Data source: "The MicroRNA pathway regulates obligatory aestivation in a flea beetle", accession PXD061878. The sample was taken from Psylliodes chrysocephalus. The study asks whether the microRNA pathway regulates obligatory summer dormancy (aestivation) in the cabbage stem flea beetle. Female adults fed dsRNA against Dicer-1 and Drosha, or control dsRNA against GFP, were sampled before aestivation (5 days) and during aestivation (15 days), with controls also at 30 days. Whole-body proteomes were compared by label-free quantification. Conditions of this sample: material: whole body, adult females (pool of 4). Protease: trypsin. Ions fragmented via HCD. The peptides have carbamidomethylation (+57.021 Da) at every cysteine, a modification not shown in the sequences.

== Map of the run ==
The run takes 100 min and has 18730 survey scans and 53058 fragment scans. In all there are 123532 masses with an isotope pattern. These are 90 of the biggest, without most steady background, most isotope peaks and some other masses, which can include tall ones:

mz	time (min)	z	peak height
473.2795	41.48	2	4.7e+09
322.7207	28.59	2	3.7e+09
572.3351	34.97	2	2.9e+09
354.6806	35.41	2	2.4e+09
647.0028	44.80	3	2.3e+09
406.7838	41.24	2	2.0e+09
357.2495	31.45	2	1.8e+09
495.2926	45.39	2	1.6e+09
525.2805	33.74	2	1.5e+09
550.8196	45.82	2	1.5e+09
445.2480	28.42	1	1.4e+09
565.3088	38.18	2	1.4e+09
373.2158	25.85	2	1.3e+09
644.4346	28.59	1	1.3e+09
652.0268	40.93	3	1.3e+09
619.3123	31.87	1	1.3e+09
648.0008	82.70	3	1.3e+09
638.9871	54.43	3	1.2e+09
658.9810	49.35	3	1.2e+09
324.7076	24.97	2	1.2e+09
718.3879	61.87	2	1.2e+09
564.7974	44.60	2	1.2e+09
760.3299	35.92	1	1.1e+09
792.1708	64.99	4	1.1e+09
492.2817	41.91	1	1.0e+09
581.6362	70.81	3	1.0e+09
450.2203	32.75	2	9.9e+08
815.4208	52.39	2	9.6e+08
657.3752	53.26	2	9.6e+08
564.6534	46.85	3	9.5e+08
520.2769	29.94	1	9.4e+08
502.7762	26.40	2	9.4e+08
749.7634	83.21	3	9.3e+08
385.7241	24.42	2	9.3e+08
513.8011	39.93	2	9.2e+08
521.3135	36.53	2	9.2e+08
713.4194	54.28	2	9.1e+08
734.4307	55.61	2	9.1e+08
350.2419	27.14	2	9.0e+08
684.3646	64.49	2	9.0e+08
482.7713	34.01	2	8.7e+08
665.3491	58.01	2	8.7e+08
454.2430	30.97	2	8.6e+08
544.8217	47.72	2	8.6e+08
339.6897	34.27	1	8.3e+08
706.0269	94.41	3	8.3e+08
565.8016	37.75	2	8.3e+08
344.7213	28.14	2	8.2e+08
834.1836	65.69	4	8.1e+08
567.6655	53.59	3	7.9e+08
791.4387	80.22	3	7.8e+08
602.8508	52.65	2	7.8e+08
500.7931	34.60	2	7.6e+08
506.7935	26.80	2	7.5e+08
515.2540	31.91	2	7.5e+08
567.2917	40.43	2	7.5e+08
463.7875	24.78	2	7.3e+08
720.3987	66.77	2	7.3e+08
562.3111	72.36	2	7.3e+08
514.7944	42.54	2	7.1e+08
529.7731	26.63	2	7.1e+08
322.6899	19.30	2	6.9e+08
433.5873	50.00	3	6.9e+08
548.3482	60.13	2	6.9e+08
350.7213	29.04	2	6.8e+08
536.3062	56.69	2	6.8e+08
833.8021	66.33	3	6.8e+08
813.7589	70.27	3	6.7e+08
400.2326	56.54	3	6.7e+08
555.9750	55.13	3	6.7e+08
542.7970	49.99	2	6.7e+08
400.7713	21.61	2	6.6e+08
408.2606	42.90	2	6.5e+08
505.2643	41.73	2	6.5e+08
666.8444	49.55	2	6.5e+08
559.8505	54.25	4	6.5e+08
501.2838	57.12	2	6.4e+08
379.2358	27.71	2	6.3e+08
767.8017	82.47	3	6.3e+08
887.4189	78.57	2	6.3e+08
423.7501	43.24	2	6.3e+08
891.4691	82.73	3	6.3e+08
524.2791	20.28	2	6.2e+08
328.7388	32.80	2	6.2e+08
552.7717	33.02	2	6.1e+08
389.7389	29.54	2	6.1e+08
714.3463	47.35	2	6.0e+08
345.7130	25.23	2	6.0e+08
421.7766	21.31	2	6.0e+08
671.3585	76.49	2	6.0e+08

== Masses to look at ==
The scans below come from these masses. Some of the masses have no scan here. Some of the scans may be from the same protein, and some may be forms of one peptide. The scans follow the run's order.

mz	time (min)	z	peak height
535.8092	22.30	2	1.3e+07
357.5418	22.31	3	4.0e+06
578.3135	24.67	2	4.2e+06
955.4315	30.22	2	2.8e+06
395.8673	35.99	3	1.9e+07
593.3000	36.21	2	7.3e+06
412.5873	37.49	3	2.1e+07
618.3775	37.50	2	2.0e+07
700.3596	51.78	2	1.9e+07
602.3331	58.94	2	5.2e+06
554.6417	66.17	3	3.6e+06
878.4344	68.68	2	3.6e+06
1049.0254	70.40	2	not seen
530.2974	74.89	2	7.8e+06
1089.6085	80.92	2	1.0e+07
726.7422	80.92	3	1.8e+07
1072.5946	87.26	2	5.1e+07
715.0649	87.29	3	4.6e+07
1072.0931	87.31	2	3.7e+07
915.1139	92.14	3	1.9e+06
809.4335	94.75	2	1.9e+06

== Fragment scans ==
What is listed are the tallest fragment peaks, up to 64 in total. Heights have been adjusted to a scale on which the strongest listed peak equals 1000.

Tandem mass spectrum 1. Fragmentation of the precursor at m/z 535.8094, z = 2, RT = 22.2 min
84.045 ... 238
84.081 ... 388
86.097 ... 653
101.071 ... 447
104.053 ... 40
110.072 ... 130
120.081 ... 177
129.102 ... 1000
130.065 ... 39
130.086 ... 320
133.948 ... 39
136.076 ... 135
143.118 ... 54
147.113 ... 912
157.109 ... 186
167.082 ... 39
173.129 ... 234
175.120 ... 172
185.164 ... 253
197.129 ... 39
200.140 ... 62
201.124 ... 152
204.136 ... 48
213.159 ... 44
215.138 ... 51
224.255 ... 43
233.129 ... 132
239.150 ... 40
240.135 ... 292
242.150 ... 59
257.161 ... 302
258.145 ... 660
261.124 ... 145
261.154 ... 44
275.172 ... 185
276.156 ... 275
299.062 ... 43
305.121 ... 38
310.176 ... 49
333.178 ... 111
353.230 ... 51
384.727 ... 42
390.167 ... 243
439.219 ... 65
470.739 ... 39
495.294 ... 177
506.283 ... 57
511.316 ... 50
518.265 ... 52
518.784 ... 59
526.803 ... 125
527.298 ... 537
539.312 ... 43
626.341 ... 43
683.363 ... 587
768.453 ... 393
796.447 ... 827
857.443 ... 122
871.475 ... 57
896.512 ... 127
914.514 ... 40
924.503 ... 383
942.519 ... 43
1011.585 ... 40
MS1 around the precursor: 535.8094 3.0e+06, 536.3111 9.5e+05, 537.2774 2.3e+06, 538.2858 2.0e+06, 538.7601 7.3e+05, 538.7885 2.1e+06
Candidate: RPVWSGLQK [high]
Source protein: NADH dehydrogenase [ubiquinone] 1 subunit C2 (PSYICH_LOCUS5992, A0A9P0GCW5)
Ion assignments: 84.045: imm(Q-NH3) | 84.081: imm(K-NH3) | 86.097: imm(L/I) | 101.071: imm(Q) | 129.102: y(1)-H2O | 130.086: y(1)-NH3 | 147.113: y(1) | 197.129: internal-PV | 242.150: internal-LQ | 257.161: y(2)-H2O | 258.145: y(2)-NH3 | 261.154: b(4)-H2O^2 | 275.172: y(2) | 333.178: b(6)-H2O^2 | 353.230: b(3) | 511.316: a(4) | 526.803: prec-H2O^2 | 527.298: prec-NH3^2 | 539.312: b(4) | 626.341: b(5) | 683.363: b(6) | 768.453: a(7) | 796.447: b(7) | 896.512: a(8) | 914.514: y(8) | 924.503: b(8)

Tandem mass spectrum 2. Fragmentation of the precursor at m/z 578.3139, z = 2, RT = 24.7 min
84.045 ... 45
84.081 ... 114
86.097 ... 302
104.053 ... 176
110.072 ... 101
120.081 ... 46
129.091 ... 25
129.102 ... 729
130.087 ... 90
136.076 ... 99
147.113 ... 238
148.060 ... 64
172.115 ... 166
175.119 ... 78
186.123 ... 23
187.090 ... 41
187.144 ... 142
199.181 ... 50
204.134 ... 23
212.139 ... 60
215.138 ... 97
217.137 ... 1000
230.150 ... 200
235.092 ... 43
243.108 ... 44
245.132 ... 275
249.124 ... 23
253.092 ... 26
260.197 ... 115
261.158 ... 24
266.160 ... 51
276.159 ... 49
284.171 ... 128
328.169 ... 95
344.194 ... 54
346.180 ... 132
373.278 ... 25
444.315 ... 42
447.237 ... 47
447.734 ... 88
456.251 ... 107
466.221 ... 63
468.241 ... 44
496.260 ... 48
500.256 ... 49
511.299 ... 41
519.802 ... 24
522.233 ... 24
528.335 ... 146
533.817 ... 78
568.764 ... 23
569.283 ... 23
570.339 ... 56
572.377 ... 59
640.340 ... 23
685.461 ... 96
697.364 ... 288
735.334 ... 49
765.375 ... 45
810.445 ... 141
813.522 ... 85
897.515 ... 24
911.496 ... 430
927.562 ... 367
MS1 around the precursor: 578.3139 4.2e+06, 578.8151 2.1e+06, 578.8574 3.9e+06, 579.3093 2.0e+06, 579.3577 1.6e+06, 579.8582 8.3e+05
Candidate: not identified
Part of the spectrum fits: TKNQIQALLK (2+, m/z 578.86): 147.113: y(1) | 230.150: b(2) | 260.197: y(2) | 344.194: b(3) | 373.278: y(3) | 444.315: y(4) | 572.377: y(5) | 685.461: y(6) | 813.522: y(7) | 897.515: b(8) | 927.562: y(8)

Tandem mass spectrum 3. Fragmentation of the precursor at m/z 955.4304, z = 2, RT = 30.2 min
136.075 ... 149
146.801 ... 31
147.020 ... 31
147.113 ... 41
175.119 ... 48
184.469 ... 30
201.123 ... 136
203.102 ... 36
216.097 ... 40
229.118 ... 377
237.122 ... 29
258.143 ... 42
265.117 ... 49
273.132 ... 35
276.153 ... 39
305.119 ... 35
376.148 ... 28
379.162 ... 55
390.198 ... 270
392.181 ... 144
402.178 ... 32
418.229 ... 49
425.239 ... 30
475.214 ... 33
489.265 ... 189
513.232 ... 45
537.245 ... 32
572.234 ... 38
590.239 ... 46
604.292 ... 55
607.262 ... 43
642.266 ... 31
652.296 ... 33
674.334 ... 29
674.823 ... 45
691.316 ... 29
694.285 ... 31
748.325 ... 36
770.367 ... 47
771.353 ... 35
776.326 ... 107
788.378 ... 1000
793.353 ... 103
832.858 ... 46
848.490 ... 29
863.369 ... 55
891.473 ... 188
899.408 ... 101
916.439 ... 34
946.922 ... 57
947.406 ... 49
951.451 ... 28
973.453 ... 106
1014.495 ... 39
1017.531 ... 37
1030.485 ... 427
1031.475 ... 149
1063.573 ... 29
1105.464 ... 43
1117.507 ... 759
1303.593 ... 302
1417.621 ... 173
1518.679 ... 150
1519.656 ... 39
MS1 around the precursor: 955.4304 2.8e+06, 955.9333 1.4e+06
Candidate: VEYTNWSGGQPSDVNEK [high]
Source protein: C-type lectin domain-containing protein (PSYICH_LOCUS3182, A0A9P0CPQ3)
Ion assignments: 136.075: imm(Y) | 147.113: y(1) | 201.123: a(2) | 216.097: internal-TN | 229.118: b(2) | 237.122: internal-YT-CO | 258.143: y(2)-H2O | 265.117: internal-YT | 276.153: y(2) | 379.162: internal-YTN | 390.198: y(3) | 392.181: b(3) | 402.178: internal-TNW | 475.214: b(4)-H2O | 489.265: y(4) | 513.232: internal-PSDVN | 590.239: b(5)-NH3 | 604.292: y(5) | 607.262: b(5) | 652.296: y(12)^2 | 691.316: y(6) | 770.367: y(7)-H2O | 771.353: y(7)-NH3 | 776.326: b(6)-NH3 | 788.378: y(7) | 793.353: b(6) | 832.858: y(15)-NH3^2 | 863.369: b(7)-NH3 | 899.408: y(8)-NH3 | 916.439: y(8) | 946.922: prec-NH3^2 | 973.453: y(9) | 1030.485: y(10) | 1105.464: b(10)-NH3 | 1117.507: y(11) | 1303.593: y(12) | 1417.621: y(13) | 1518.679: y(14)

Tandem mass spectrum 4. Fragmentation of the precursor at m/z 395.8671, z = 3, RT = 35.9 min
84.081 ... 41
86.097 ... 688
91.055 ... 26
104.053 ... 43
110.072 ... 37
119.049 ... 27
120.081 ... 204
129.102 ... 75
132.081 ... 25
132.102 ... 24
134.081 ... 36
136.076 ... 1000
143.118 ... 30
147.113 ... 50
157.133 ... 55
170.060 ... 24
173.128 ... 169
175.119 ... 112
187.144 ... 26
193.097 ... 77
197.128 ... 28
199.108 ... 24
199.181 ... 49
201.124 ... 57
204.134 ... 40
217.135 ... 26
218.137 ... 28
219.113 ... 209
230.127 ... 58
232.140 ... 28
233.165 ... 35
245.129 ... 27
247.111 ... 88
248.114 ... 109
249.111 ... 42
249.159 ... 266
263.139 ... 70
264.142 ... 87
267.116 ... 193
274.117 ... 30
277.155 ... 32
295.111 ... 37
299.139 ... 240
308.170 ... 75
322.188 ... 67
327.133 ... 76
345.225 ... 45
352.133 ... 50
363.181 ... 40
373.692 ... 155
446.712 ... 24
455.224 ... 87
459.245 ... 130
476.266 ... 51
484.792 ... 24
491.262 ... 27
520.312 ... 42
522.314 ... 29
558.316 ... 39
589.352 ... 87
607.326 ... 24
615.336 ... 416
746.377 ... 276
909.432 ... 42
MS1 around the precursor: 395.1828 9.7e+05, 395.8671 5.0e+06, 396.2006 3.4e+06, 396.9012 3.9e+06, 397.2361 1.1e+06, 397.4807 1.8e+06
Candidate: LYYMGVHFR [high]
Source protein: C-type lectin domain-containing protein (PSYICH_LOCUS3182, A0A9P0CPQ3)
Ion assignments: 86.097: imm(L/I) | 104.053: imm(M) | 110.072: imm(H) | 120.081: imm(F) | 136.076: imm(Y) | 175.119: y(1) | 230.127: y(3)^2 | 249.159: a(2) | 267.116: internal-YM-CO | 277.155: b(2) | 295.111: internal-YM | 299.139: internal-YY-CO | 308.170: y(5)^2 | 322.188: y(2) | 327.133: internal-YY | 352.133: internal-YMG | 373.692: y(6)^2 | 446.712: y(7)-NH3^2 | 455.224: y(7)^2 | 459.245: y(3) | 558.316: y(4) | 615.336: y(5) | 746.377: y(6) | 909.432: y(7)

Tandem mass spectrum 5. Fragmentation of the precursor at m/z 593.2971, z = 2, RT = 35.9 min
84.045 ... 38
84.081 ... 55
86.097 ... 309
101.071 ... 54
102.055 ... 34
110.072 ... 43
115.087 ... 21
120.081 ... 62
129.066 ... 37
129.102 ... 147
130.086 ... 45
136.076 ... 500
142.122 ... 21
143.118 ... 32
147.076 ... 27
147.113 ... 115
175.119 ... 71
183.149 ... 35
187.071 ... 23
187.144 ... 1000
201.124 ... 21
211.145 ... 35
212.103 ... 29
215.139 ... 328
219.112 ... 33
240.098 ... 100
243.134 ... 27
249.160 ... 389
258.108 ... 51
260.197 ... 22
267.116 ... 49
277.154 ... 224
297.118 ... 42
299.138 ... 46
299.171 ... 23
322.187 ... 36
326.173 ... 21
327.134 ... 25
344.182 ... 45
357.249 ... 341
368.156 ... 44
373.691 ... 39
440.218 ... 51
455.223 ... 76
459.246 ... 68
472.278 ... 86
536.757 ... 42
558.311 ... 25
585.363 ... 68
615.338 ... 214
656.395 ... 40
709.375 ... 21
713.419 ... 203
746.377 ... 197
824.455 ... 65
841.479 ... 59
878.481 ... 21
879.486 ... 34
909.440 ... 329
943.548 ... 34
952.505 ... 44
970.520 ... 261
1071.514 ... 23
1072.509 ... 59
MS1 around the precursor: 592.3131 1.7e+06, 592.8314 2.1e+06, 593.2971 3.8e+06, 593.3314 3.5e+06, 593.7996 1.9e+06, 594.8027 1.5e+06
Same neutral mass as scan 4, in a different charge state and at about the same time. Recurring here: scan 4's y(2), y(3), y(4), y(5), y(6), y(6)^2, y(7) and y(7)^2.
Candidate: LYYMGVHFR [high]
Source protein: C-type lectin domain-containing protein (PSYICH_LOCUS3182, A0A9P0CPQ3)
Ion assignments: 86.097: imm(L/I) | 110.072: imm(H) | 120.081: imm(F) | 136.076: imm(Y) | 175.119: y(1) | 249.160: a(2) | 277.154: b(2) | 299.138: internal-YY-CO | 322.187: y(2) | 327.134: internal-YY | 373.691: y(6)^2 | 440.218: b(3) | 455.223: y(7)^2 | 459.246: y(3) | 536.757: y(8)^2 | 558.311: y(4) | 615.338: y(5) | 746.377: y(6) | 909.440: y(7) | 1072.509: y(8)

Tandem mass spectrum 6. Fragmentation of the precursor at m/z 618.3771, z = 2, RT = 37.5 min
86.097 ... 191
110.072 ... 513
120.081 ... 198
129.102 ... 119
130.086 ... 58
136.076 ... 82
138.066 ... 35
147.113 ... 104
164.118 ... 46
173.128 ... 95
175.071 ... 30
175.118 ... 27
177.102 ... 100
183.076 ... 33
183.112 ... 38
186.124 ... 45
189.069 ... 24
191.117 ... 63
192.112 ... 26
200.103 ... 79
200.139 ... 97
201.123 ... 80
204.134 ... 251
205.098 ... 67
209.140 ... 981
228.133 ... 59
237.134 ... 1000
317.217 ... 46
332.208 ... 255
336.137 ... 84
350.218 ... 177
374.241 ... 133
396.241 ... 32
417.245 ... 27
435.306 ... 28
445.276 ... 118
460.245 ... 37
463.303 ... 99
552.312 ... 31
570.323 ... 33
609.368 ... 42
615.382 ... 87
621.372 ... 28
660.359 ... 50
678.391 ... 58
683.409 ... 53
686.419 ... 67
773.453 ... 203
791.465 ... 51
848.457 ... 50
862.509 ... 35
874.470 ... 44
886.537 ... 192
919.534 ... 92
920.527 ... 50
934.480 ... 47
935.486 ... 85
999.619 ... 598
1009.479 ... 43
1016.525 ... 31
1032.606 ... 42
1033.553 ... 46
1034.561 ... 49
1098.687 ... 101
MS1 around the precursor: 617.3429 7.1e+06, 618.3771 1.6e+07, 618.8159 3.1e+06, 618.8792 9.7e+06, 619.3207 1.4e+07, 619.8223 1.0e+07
Candidate: HVLLSAGLAGIGK [high]
Source protein: NADH dehydrogenase [ubiquinone] 1 subunit C2 (PSYICH_LOCUS5992, A0A9P0GCW5)
Ion assignments: 86.097: imm(L/I) | 110.072: imm(H) | 129.102: y(1)-H2O | 130.086: y(1)-NH3 | 147.113: y(1) | 173.128: internal-LS-CO | 183.112: internal-LS-H2O | 186.124: y(2)-H2O | 201.123: internal-LS | 204.134: y(2) | 209.140: a(2) | 228.133: internal-GIG | 237.134: b(2) | 317.217: y(3) | 332.208: b(3)-H2O | 350.218: b(3) | 374.241: y(4) | 396.241: b(8)^2 | 435.306: a(4) | 445.276: y(5) | 463.303: b(4) | 609.368: prec-H2O^2 | 615.382: y(7) | 621.372: b(6) | 678.391: b(7) | 686.419: y(8) | 773.453: y(9) | 862.509: b(9) | 886.537: y(10) | 919.534: b(10) | 999.619: y(11) | 1032.606: b(11) | 1098.687: y(12)

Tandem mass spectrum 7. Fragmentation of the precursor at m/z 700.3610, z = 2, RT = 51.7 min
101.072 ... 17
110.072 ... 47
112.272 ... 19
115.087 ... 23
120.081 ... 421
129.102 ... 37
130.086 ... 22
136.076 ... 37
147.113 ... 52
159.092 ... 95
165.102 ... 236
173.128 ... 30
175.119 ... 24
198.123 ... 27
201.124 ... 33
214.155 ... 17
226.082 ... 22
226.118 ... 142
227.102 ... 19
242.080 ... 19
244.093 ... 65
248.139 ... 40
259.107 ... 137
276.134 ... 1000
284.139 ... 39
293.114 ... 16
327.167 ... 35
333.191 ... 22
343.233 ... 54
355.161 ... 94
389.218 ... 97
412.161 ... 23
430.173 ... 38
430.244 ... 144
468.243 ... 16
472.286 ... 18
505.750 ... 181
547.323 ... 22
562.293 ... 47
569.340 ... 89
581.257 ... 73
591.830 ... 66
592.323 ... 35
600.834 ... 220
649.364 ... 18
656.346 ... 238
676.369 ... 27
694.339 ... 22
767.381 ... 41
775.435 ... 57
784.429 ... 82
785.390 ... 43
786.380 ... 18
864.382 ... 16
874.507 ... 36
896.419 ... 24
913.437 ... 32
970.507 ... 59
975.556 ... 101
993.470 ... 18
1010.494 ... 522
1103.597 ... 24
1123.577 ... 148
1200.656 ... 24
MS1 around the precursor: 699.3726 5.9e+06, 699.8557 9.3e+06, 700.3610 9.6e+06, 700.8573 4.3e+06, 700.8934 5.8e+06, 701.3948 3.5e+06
Candidate: FQLPQEPEPWK via the M+1 peak [high]
Source protein: Carboxylic ester hydrolase (PSYICH_LOCUS13985, A0A9P0D7C6)
Ion assignments: 101.072: imm(Q) | 120.081: imm(F) | 129.102: y(1)-H2O | 130.086: y(1)-NH3 | 147.113: y(1) | 159.092: imm(W) | 198.123: internal-PQ-CO | 226.118: internal-PQ | 227.102: internal-EP | 248.139: a(2) | 259.107: b(2)-NH3 | 276.134: b(2) | 284.139: internal-PW | 333.191: y(2) | 355.161: internal-PQE | 389.218: b(3) | 430.244: y(3) | 468.243: internal-LPQE | 505.750: y(8)^2 | 562.293: y(9)^2 | 581.257: internal-PQEPE | 656.346: y(5) | 896.419: y(7)-NH3 | 913.437: y(7) | 993.470: y(8)-NH3 | 1010.494: y(8) | 1123.577: y(9)

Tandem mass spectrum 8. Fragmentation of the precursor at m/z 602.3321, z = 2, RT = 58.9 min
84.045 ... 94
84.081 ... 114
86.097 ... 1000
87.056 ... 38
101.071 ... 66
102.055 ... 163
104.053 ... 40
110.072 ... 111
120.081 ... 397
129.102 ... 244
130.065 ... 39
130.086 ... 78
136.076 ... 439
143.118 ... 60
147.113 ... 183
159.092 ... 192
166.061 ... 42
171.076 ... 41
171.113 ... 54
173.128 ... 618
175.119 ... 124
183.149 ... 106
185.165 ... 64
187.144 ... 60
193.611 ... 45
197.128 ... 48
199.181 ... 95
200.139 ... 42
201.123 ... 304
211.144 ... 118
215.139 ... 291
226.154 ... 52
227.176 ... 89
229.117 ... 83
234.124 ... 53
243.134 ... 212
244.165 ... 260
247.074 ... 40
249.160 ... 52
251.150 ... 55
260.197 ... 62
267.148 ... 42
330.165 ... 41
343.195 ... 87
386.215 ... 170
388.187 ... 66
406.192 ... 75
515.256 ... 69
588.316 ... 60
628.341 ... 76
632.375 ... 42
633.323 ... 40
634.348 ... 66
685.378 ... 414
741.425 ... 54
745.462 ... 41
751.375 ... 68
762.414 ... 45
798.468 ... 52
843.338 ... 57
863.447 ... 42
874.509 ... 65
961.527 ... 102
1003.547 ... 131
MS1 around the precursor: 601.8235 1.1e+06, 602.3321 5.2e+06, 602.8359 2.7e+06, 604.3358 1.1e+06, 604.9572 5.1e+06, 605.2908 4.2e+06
Candidate: SLEEIQMILK [fairly high]
Source protein: Major facilitator superfamily (MFS) profile domain-containing protein (PSYICH_LOCUS3824, A0A9P0G7H5)
Ion assignments: 84.045: imm(E-H2O) | 84.081: imm(K-NH3) | 86.097: imm(L/I) | 101.071: imm(Q) | 102.055: imm(E) | 104.053: imm(M) | 129.102: y(1)-H2O | 130.086: y(1)-NH3 | 147.113: y(1) | 173.128: a(2) | 201.123: b(2) | 260.197: y(2) | 330.165: b(3) | 632.375: y(5) | 745.462: y(6) | 874.509: y(7) | 1003.547: y(8)

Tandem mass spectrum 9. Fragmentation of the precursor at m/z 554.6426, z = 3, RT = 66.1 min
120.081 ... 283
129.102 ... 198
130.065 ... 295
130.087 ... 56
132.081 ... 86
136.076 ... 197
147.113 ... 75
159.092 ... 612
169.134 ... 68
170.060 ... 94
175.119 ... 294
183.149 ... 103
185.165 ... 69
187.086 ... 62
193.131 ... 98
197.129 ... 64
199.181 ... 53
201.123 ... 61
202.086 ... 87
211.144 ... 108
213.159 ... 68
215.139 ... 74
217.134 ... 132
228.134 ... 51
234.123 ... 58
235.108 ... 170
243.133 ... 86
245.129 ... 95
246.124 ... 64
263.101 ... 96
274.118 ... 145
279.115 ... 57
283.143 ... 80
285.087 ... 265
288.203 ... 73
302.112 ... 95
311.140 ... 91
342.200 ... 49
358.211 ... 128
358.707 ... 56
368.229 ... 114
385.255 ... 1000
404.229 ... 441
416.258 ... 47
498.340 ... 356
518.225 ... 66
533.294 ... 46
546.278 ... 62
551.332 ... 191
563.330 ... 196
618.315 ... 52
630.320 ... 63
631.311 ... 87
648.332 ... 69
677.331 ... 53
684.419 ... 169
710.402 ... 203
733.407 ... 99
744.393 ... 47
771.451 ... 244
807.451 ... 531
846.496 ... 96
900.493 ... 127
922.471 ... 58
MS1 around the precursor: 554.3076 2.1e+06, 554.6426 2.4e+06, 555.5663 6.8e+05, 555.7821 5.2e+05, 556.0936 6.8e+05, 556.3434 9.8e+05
Candidate: QYKDILESWIPIR via the M+1 peak [high]
Source protein: NADH dehydrogenase [ubiquinone] 1 subunit C2 (PSYICH_LOCUS5992, A0A9P0GCW5)
Ion assignments: 136.076: imm(Y) | 159.092: imm(W) | 175.119: y(1) | 183.149: internal-IP-CO | 193.131: y(3)^2 | 211.144: internal-IP | 215.139: internal-LE-CO | 243.133: internal-LE | 274.118: b(2)-H2O | 288.203: y(2) | 342.200: internal-DIL | 368.229: y(3)-NH3 | 385.255: y(3) | 498.340: y(4) | 518.225: b(4)-NH3 | 630.320: b(5)-H2O | 631.311: b(5)-NH3 | 648.332: b(5) | 684.419: y(5) | 744.393: b(6)-NH3 | 771.451: y(6) | 900.493: y(7)

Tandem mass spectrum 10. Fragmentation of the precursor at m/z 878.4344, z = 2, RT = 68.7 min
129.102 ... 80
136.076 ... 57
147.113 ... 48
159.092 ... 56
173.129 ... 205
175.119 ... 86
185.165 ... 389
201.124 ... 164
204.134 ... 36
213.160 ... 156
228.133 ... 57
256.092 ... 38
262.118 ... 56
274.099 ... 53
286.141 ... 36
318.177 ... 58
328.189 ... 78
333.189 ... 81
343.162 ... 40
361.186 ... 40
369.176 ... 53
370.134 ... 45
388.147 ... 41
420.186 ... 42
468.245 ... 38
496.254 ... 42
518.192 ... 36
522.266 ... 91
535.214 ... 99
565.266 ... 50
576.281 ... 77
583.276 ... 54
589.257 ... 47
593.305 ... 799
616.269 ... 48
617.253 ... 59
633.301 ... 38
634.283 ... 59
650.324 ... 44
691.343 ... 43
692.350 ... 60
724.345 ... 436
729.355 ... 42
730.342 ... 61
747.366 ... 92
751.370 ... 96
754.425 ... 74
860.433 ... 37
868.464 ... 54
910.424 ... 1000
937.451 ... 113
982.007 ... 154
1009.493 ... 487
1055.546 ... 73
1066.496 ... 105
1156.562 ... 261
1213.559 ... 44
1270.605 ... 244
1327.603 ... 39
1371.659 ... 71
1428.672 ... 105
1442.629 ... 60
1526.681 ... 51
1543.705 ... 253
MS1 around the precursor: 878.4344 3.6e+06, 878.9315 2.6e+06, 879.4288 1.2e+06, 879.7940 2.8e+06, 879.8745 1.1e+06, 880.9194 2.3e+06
Candidate: LVDGTNFVWMPYGTR [high]
Source protein: C-type lectin domain-containing protein (PSYICH_LOCUS3182, A0A9P0CPQ3)
Ion assignments: 136.076: imm(Y) | 159.092: imm(W) | 175.119: y(1) | 185.165: a(2) | 213.160: b(2) | 262.118: internal-NF | 328.189: b(3) | 333.189: y(3) | 361.186: internal-NFV | 388.147: internal-DGTN | 420.186: internal-GTNF | 468.245: b(5)-H2O | 496.254: y(4) | 576.281: y(5)-NH3 | 583.276: b(6)-NH3 | 593.305: y(5) | 724.345: y(6) | 729.355: b(7)-H2O | 730.342: b(7)-NH3 | 747.366: b(7) | 910.424: y(7) | 1009.493: y(8) | 1156.562: y(9) | 1270.605: y(10) | 1371.659: y(11) | 1428.672: y(12) | 1526.681: y(13)-NH3 | 1543.705: y(13)

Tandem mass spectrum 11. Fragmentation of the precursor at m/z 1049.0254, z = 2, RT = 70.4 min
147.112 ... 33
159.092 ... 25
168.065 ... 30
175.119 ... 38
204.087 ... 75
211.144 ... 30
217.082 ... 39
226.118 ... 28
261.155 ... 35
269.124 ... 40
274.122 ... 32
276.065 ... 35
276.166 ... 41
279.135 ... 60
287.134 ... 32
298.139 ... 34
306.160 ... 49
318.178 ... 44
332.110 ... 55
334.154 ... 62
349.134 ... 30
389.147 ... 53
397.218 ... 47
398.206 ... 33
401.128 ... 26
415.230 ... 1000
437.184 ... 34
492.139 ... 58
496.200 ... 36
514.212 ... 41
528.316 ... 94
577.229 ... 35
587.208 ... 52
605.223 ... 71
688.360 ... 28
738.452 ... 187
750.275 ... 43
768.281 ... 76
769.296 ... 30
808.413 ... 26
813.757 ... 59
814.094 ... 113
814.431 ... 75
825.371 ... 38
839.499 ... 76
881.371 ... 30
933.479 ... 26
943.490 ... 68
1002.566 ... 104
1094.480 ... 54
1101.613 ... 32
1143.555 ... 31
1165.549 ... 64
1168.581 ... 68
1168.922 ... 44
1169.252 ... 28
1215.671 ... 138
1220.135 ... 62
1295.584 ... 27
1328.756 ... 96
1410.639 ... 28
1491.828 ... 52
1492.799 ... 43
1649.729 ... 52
Candidate: SEDCLYINVYTPIIPGNK via the M+1 peak [high]
Source protein: Carboxylic ester hydrolase (PSYICH_LOCUS13985, A0A9P0D7C6)
Ion assignments: 147.112: y(1) | 211.144: internal-PI | 217.082: b(2) | 261.155: y(2) | 269.124: internal-PGN | 274.122: internal-CL | 276.065: internal-DC | 318.178: y(3) | 332.110: b(3) | 389.147: internal-DCL | 397.218: y(4)-H2O | 398.206: y(4)-NH3 | 415.230: y(4) | 437.184: internal-CLY | 492.139: b(4) | 528.316: y(5) | 577.229: a(5) | 587.208: b(5)-H2O | 605.223: b(5) | 738.452: y(7) | 750.275: b(6)-H2O | 768.281: b(6) | 839.499: y(8) | 881.371: b(7) | 1002.566: y(9) | 1094.480: b(9) | 1215.671: y(11) | 1328.756: y(12) | 1491.828: y(13)

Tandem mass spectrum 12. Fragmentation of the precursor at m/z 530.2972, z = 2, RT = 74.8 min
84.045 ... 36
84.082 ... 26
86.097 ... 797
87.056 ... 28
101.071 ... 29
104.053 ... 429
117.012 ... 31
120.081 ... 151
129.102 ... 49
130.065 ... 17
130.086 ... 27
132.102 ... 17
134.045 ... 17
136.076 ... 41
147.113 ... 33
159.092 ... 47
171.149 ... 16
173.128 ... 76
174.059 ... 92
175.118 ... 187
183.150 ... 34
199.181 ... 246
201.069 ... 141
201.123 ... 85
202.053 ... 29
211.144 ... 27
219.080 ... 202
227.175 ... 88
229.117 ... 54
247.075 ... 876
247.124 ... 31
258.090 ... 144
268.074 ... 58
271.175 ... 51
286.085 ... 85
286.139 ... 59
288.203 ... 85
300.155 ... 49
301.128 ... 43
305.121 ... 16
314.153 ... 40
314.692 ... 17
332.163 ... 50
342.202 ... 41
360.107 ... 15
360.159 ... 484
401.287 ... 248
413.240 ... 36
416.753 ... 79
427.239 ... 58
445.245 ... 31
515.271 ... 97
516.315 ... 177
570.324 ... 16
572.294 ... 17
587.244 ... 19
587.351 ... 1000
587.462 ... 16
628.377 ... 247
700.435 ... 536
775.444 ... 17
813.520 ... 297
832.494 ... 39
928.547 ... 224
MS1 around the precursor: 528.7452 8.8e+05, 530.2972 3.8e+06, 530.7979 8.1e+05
Candidate: MDLIADLLR [high]
Source protein: Protein transport protein Sec24A (PSYICH_LOCUS534, A0A9P0G5F2)
Ion assignments: 86.097: imm(L/I) | 104.053: imm(M) | 175.118: y(1) | 199.181: internal-LI-CO | 201.123: internal-DL-CO | 219.080: a(2) | 227.175: internal-LI | 229.117: internal-DL | 247.075: b(2) | 271.175: y(2)-NH3 | 288.203: y(2) | 300.155: internal-IAD | 332.163: a(3) | 342.202: internal-DLI | 360.159: b(3) | 401.287: y(3) | 413.240: internal-DLIA | 516.315: y(4) | 570.324: y(5)-NH3 | 587.351: y(5) | 700.435: y(6) | 813.520: y(7) | 928.547: y(8)

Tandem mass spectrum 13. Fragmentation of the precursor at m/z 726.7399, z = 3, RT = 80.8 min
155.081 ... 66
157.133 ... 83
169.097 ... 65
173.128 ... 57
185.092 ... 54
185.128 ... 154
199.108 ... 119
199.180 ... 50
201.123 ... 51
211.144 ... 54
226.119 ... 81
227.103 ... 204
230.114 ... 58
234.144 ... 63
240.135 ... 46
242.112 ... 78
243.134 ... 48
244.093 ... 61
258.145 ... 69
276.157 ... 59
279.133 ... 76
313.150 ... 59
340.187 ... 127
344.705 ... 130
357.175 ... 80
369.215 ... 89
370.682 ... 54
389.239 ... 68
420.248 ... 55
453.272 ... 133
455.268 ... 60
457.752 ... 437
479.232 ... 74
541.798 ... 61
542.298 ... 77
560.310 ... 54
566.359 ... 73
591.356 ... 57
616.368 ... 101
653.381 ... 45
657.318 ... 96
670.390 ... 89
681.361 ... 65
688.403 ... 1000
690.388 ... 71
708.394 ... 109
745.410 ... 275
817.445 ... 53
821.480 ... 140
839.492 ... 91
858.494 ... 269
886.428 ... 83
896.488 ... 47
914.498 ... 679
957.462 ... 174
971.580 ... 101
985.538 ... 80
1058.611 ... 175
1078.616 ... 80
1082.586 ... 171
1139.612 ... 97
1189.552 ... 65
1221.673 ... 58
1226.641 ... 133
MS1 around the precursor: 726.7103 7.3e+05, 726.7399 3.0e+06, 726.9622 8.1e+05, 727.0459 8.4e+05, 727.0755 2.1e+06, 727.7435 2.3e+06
Candidate: IATTPLELLSGPAPEPPFLSK [high]
Source protein: NADH dehydrogenase [ubiquinone] 1 subunit C2 (PSYICH_LOCUS5992, A0A9P0GCW5)
Ion assignments: 155.081: internal-GP | 157.133: a(2) | 169.097: internal-PA | 173.128: internal-LS-CO | 185.128: b(2) | 199.108: internal-TP | 201.123: internal-LS | 211.144: internal-PL | 226.119: internal-GPA | 227.103: internal-PE | 234.144: y(2) | 240.135: internal-LSG-H2O | 242.112: internal-SGP | 243.134: internal-LE | 258.145: internal-LSG | 313.150: internal-SGPA | 340.187: internal-PLE | 344.705: y(6)^2 | 369.215: b(4)-H2O | 453.272: internal-PLEL | 455.268: internal-PPFL | 457.752: y(8)^2 | 541.798: y(10)^2 | 542.298: internal-PPFLS | 566.359: internal-PLELL | 591.356: y(5) | 670.390: y(6)-H2O | 681.361: internal-PEPPFL | 688.403: y(6) | 708.394: b(7)-H2O | 817.445: y(7) | 821.480: b(8)-H2O | 839.492: b(8) | 914.498: y(8) | 985.538: y(9) | 1078.616: b(11)-H2O | 1082.586: y(10) | 1139.612: y(11) | 1226.641: y(12)

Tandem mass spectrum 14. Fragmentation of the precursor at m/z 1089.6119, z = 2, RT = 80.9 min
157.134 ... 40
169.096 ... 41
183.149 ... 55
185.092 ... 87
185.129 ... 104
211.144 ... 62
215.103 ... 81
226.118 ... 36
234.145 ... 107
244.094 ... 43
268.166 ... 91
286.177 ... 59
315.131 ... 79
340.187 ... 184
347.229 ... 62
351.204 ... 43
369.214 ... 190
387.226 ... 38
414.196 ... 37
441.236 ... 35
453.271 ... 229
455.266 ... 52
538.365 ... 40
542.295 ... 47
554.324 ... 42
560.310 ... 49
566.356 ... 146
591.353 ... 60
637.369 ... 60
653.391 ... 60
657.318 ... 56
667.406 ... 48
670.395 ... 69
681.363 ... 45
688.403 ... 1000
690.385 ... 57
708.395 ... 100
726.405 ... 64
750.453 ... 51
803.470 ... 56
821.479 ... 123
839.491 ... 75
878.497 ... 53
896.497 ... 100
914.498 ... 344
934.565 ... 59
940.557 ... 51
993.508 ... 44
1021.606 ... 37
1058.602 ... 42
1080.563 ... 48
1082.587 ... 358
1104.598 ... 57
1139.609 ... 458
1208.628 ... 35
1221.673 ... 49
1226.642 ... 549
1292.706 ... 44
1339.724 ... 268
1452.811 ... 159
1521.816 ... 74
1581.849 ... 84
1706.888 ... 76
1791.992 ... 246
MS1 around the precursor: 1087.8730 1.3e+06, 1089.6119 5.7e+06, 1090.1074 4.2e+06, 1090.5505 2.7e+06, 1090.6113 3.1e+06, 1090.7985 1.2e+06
Same neutral mass as scan 13, in a different charge state and at about the same time. Recurring here: that scan's b(8), y(2), y(5), y(6), y(8), y(10), y(11) and y(12).
Candidate: IATTPLELLSGPAPEPPFLSK [high]
Source protein: NADH dehydrogenase [ubiquinone] 1 subunit C2 (PSYICH_LOCUS5992, A0A9P0GCW5)
Ion assignments: 157.134: a(2) | 169.096: internal-PA | 183.149: internal-PL-CO | 185.129: b(2) | 211.144: internal-PL | 226.118: internal-GPA | 234.145: y(2) | 268.166: b(3)-H2O | 286.177: b(3) | 340.187: internal-PLE | 347.229: y(3) | 369.214: b(4)-H2O | 387.226: b(4) | 441.236: internal-TPLE | 453.271: internal-PLEL | 455.266: internal-PPFL | 542.295: internal-PPFLS | 566.356: internal-PLELL | 591.353: y(5) | 653.391: internal-PLELLS | 670.395: y(6)-H2O | 681.363: internal-PEPPFL | 688.403: y(6) | 708.395: b(7)-H2O | 726.405: b(7) | 821.479: b(8)-H2O | 839.491: b(8) | 896.497: y(17)^2 | 914.498: y(8) | 934.565: b(9)-H2O | 1082.587: y(10) | 1139.609: y(11) | 1208.628: y(12)-H2O | 1226.642: y(12) | 1339.724: y(13) | 1452.811: y(14) | 1581.849: y(15) | 1791.992: y(17)

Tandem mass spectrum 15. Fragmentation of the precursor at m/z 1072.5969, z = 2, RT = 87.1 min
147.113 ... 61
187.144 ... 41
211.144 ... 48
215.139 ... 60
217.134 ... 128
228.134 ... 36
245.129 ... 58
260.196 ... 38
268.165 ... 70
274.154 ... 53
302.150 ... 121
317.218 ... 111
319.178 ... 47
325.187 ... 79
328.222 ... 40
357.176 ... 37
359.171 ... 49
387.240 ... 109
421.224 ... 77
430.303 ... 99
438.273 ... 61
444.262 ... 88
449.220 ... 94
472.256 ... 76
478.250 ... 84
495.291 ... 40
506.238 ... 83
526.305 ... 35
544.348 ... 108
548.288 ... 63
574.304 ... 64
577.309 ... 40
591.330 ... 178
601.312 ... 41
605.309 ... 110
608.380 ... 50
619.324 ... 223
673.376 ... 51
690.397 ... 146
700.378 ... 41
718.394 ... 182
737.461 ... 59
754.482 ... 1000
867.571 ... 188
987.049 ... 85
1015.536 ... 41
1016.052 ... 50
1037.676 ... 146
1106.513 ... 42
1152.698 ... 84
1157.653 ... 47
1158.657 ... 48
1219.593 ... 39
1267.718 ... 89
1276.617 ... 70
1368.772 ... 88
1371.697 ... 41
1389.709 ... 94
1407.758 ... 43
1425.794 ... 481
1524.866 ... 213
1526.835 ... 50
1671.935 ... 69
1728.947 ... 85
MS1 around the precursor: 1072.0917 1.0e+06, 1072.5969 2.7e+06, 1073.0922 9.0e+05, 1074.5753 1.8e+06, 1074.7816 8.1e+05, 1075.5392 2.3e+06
Candidate: LGPFGFVGTDDGIIPLNLGLK via the M+1 peak [high]
Source protein: Carboxylic ester hydrolase (PSYICH_LOCUS13985, A0A9P0D7C6)
Ion assignments: 147.113: y(1) | 211.144: internal-IP | 217.134: internal-PF-CO | 228.134: internal-LN | 245.129: internal-PF | 260.196: y(2) | 268.165: b(3) | 302.150: internal-GPF | 317.218: y(3) | 325.187: internal-PLN | 359.171: internal-GPFG | 430.303: y(4) | 438.273: internal-IPLN | 444.262: a(5) | 449.220: internal-PFGF | 472.256: b(5) | 495.291: internal-PLNLG | 544.348: y(5) | 548.288: internal-PFGFV | 591.330: a(6) | 601.312: b(6)-H2O | 605.309: internal-PFGFVG | 608.380: internal-PLNLGL | 619.324: b(6) | 690.397: a(7) | 700.378: b(7)-H2O | 718.394: b(7) | 737.461: y(7)-NH3 | 754.482: y(7) | 867.571: y(8) | 987.049: y(19)^2 | 1037.676: y(10) | 1106.513: b(11) | 1152.698: y(11) | 1267.718: y(12) | 1276.617: b(13) | 1368.772: y(13) | 1371.697: b(14)-H2O | 1389.709: b(14) | 1425.794: y(14) | 1524.866: y(15) | 1671.935: y(16) | 1728.947: y(17)

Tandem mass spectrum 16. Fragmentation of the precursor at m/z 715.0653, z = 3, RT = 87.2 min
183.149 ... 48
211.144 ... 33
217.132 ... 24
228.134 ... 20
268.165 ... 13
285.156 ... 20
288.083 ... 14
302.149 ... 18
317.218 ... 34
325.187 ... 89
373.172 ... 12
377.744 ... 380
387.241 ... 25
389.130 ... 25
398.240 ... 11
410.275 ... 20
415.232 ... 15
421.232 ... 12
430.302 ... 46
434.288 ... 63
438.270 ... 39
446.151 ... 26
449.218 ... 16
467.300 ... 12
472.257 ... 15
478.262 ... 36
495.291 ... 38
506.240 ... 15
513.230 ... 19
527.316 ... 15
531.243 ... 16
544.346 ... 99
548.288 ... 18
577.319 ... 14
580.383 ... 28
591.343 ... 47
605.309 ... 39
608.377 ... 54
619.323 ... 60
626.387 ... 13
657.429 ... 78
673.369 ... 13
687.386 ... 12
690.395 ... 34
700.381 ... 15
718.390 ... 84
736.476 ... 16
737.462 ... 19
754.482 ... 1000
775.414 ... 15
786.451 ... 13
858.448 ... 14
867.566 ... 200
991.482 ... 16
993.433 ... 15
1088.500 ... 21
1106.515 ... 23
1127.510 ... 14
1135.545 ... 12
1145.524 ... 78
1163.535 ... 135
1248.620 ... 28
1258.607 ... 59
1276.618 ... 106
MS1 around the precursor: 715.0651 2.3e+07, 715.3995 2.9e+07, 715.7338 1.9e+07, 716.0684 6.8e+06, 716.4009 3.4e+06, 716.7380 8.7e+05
Candidate: LGPFGFVGTDDGIIPLNLGLK [high]
Source protein: Carboxylic ester hydrolase (PSYICH_LOCUS13985, A0A9P0D7C6)
Ion assignments: 183.149: internal-IP-CO | 211.144: internal-IP | 228.134: internal-LN | 268.165: b(3) | 285.156: internal-NLG | 288.083: internal-DDG | 302.149: internal-GPF | 317.218: y(3) | 325.187: internal-PLN | 373.172: internal-VGTD | 377.744: y(7)^2 | 387.241: a(4) | 389.130: internal-GTDD | 398.240: internal-LNLG | 415.232: b(4) | 430.302: y(4) | 434.288: y(8)^2 | 438.270: internal-IPLN | 449.218: internal-PFGF | 472.257: b(5) | 495.291: internal-PLNLG | 527.316: y(5)-NH3 | 544.346: y(5) | 548.288: internal-PFGFV | 605.309: internal-PFGFVG | 608.377: internal-PLNLGL | 619.323: b(6) | 657.429: y(6) | 690.395: a(7) | 700.381: b(7)-H2O | 718.390: b(7) | 737.462: y(7)-NH3 | 754.482: y(7) | 775.414: b(8) | 858.448: b(9)-H2O | 867.566: y(8) | 991.482: b(10) | 1088.500: b(11)-H2O | 1106.515: b(11) | 1135.545: a(12) | 1145.524: b(12)-H2O | 1163.535: b(12) | 1248.620: a(13) | 1258.607: b(13)-H2O | 1276.618: b(13)

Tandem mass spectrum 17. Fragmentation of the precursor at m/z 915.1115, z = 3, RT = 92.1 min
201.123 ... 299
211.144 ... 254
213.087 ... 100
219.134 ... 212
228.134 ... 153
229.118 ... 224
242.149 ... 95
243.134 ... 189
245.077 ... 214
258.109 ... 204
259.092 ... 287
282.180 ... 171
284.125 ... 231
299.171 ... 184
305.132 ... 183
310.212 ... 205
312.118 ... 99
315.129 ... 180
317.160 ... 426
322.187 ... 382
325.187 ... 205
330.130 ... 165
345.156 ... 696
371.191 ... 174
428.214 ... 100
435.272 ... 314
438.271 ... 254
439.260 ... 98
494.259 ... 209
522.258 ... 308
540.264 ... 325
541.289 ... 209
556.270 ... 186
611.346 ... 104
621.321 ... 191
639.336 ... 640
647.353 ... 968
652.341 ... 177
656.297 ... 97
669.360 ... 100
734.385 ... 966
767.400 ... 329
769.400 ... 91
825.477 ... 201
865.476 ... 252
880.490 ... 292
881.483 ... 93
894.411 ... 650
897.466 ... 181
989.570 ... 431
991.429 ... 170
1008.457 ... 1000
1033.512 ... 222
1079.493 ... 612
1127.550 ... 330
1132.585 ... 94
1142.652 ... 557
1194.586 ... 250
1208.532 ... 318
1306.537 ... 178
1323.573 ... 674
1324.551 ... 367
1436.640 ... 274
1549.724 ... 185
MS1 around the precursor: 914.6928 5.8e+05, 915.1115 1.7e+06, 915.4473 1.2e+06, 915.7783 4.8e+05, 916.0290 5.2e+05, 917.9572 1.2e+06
Candidate: EEAPLVQLGQELLDEANCSPDLFR [high]
Source protein: Protein transport protein Sec24A (PSYICH_LOCUS534, A0A9P0G5F2)
Ion assignments: 201.123: internal-LD-CO | 211.144: internal-PL | 213.087: internal-PD | 228.134: internal-VQ | 229.118: internal-LD | 242.149: internal-QL | 243.134: internal-EL | 245.077: internal-DE | 258.109: internal-QE | 259.092: b(2) | 282.180: internal-APL | 299.171: internal-QLG | 310.212: internal-PLV | 312.118: b(3)-H2O | 315.129: internal-GQE | 322.187: y(2) | 330.130: b(3) | 371.191: internal-QEL | 428.214: internal-LGQE | 435.272: y(3) | 438.271: internal-PLVQ | 522.258: b(5)-H2O | 540.264: b(5) | 621.321: b(6)-H2O | 639.336: b(6) | 647.353: y(5) | 734.385: y(6) | 767.400: b(7) | 880.490: b(8) | 894.411: y(7) | 991.429: y(8)-NH3 | 1008.457: y(8) | 1079.493: y(9) | 1194.586: b(11) | 1208.532: y(10) | 1306.537: y(11)-NH3 | 1323.573: y(11) | 1436.640: y(12) | 1549.724: y(13)

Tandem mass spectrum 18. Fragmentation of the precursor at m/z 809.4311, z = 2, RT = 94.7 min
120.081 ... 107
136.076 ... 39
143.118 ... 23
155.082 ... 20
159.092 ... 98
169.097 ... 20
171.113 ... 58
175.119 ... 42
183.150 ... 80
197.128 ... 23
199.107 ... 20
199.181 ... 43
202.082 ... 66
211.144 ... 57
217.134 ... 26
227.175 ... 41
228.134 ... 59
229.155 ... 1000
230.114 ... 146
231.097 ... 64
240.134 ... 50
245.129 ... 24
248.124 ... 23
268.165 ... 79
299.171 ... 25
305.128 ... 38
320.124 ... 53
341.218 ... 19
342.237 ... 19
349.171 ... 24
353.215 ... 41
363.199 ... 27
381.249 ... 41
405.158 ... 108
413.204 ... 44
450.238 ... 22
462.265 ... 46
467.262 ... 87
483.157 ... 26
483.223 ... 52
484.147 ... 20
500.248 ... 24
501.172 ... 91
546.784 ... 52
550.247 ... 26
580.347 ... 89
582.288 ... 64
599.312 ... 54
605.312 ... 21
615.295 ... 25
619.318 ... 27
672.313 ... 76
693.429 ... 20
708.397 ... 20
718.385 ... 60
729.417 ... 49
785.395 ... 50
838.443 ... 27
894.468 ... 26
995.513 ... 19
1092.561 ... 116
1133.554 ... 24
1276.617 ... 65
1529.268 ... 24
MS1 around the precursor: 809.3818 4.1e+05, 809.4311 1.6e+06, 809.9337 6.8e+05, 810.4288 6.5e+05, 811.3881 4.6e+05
Compared with scan 16, this peptide measures about 525.33 Da lighter. The peaks in common include scan 16's b(3), b(6), b(7) and b(13). Shifted by that mass: that scan's y(7) to 229.155 (y(2) here), y(8) to 342.237 (y(3) here).
Candidate: LGPFGFVGTDDGIIPL [medium]
Source protein: Carboxylic ester hydrolase (PSYICH_LOCUS13985, A0A9P0D7C6), if the peptide is right
Ion assignments: 120.081: imm(F) | 143.118: a(2) | 171.113: b(2) | 211.144: y(2)-H2O | 229.155: y(2) | 268.165: b(3) | 342.237: y(3) | 381.249: internal-GIIP | 619.318: b(6) | 718.385: b(7) | 1276.617: b(13)

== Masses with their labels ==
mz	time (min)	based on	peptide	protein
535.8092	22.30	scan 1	RPVWSGLQK	NADH dehydrogenase [ubiquinone] 1 subunit C2 (A0A9P0GCW5)
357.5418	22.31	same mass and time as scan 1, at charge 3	RPVWSGLQK	NADH dehydrogenase [ubiquinone] 1 subunit C2 (A0A9P0GCW5)
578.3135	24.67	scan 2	not assigned	-
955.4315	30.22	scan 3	VEYTNWSGGQPSDVNEK	C-type lectin domain-containing protein (A0A9P0CPQ3)
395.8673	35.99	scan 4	LYYMGVHFR	C-type lectin domain-containing protein (A0A9P0CPQ3)
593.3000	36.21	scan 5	LYYMGVHFR	C-type lectin domain-containing protein (A0A9P0CPQ3)
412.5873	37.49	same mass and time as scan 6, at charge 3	HVLLSAGLAGIGK	NADH dehydrogenase [ubiquinone] 1 subunit C2 (A0A9P0GCW5)
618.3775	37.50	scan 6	HVLLSAGLAGIGK	NADH dehydrogenase [ubiquinone] 1 subunit C2 (A0A9P0GCW5)
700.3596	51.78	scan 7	FQLPQEPEPWK via the M+1 peak	Carboxylic ester hydrolase (A0A9P0D7C6)
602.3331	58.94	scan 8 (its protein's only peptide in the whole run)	SLEEIQMILK	Major facilitator superfamily (MFS) profile domain-containing protein (A0A9P0G7H5) (rests on one peptide)
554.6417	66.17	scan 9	QYKDILESWIPIR via the M+1 peak	NADH dehydrogenase [ubiquinone] 1 subunit C2 (A0A9P0GCW5)
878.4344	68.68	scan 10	LVDGTNFVWMPYGTR	C-type lectin domain-containing protein (A0A9P0CPQ3)
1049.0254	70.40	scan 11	SEDCLYINVYTPIIPGNK via the M+1 peak	Carboxylic ester hydrolase (A0A9P0D7C6)
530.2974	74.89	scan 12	MDLIADLLR	Protein transport protein Sec24A (A0A9P0G5F2)
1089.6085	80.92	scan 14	IATTPLELLSGPAPEPPFLSK	NADH dehydrogenase [ubiquinone] 1 subunit C2 (A0A9P0GCW5)
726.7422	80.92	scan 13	IATTPLELLSGPAPEPPFLSK	NADH dehydrogenase [ubiquinone] 1 subunit C2 (A0A9P0GCW5)
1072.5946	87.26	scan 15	LGPFGFVGTDDGIIPLNLGLK via the M+1 peak	Carboxylic ester hydrolase (A0A9P0D7C6)
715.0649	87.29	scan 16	LGPFGFVGTDDGIIPLNLGLK	Carboxylic ester hydrolase (A0A9P0D7C6)
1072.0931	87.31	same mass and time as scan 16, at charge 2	LGPFGFVGTDDGIIPLNLGLK	Carboxylic ester hydrolase (A0A9P0D7C6)
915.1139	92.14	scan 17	EEAPLVQLGQELLDEANCSPDLFR	Protein transport protein Sec24A (A0A9P0G5F2)
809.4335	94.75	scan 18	LGPFGFVGTDDGIIPL (uncertain)	Carboxylic ester hydrolase (A0A9P0D7C6), if the peptide is right

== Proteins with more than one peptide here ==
- Scans 1, 6, 9, 13 and 14: 4 peptides of NADH dehydrogenase [ubiquinone] 1 subunit C2 (PSYICH_LOCUS5992, A0A9P0GCW5). These scans cover residues 7-27, 51-72 and 107-119 of its 119 residues.
- Scans 3, 4, 5 and 10: 3 peptides of C-type lectin domain-containing protein (PSYICH_LOCUS3182, A0A9P0CPQ3). These scans cover residues 59-67 and 117-148 of its 187 residues.
- Scans 7, 11, 15 and 16: 3 peptides of Carboxylic ester hydrolase (PSYICH_LOCUS13985, A0A9P0D7C6). These scans cover residues 64-74, 99-116 and 160-180 of its 543 residues. Scan 18 may belong here too.
- Scans 12 and 17: 2 peptides of Protein transport protein Sec24A (PSYICH_LOCUS534, A0A9P0G5F2). These scans cover residues 465-488 and 693-701 of its 1194 residues.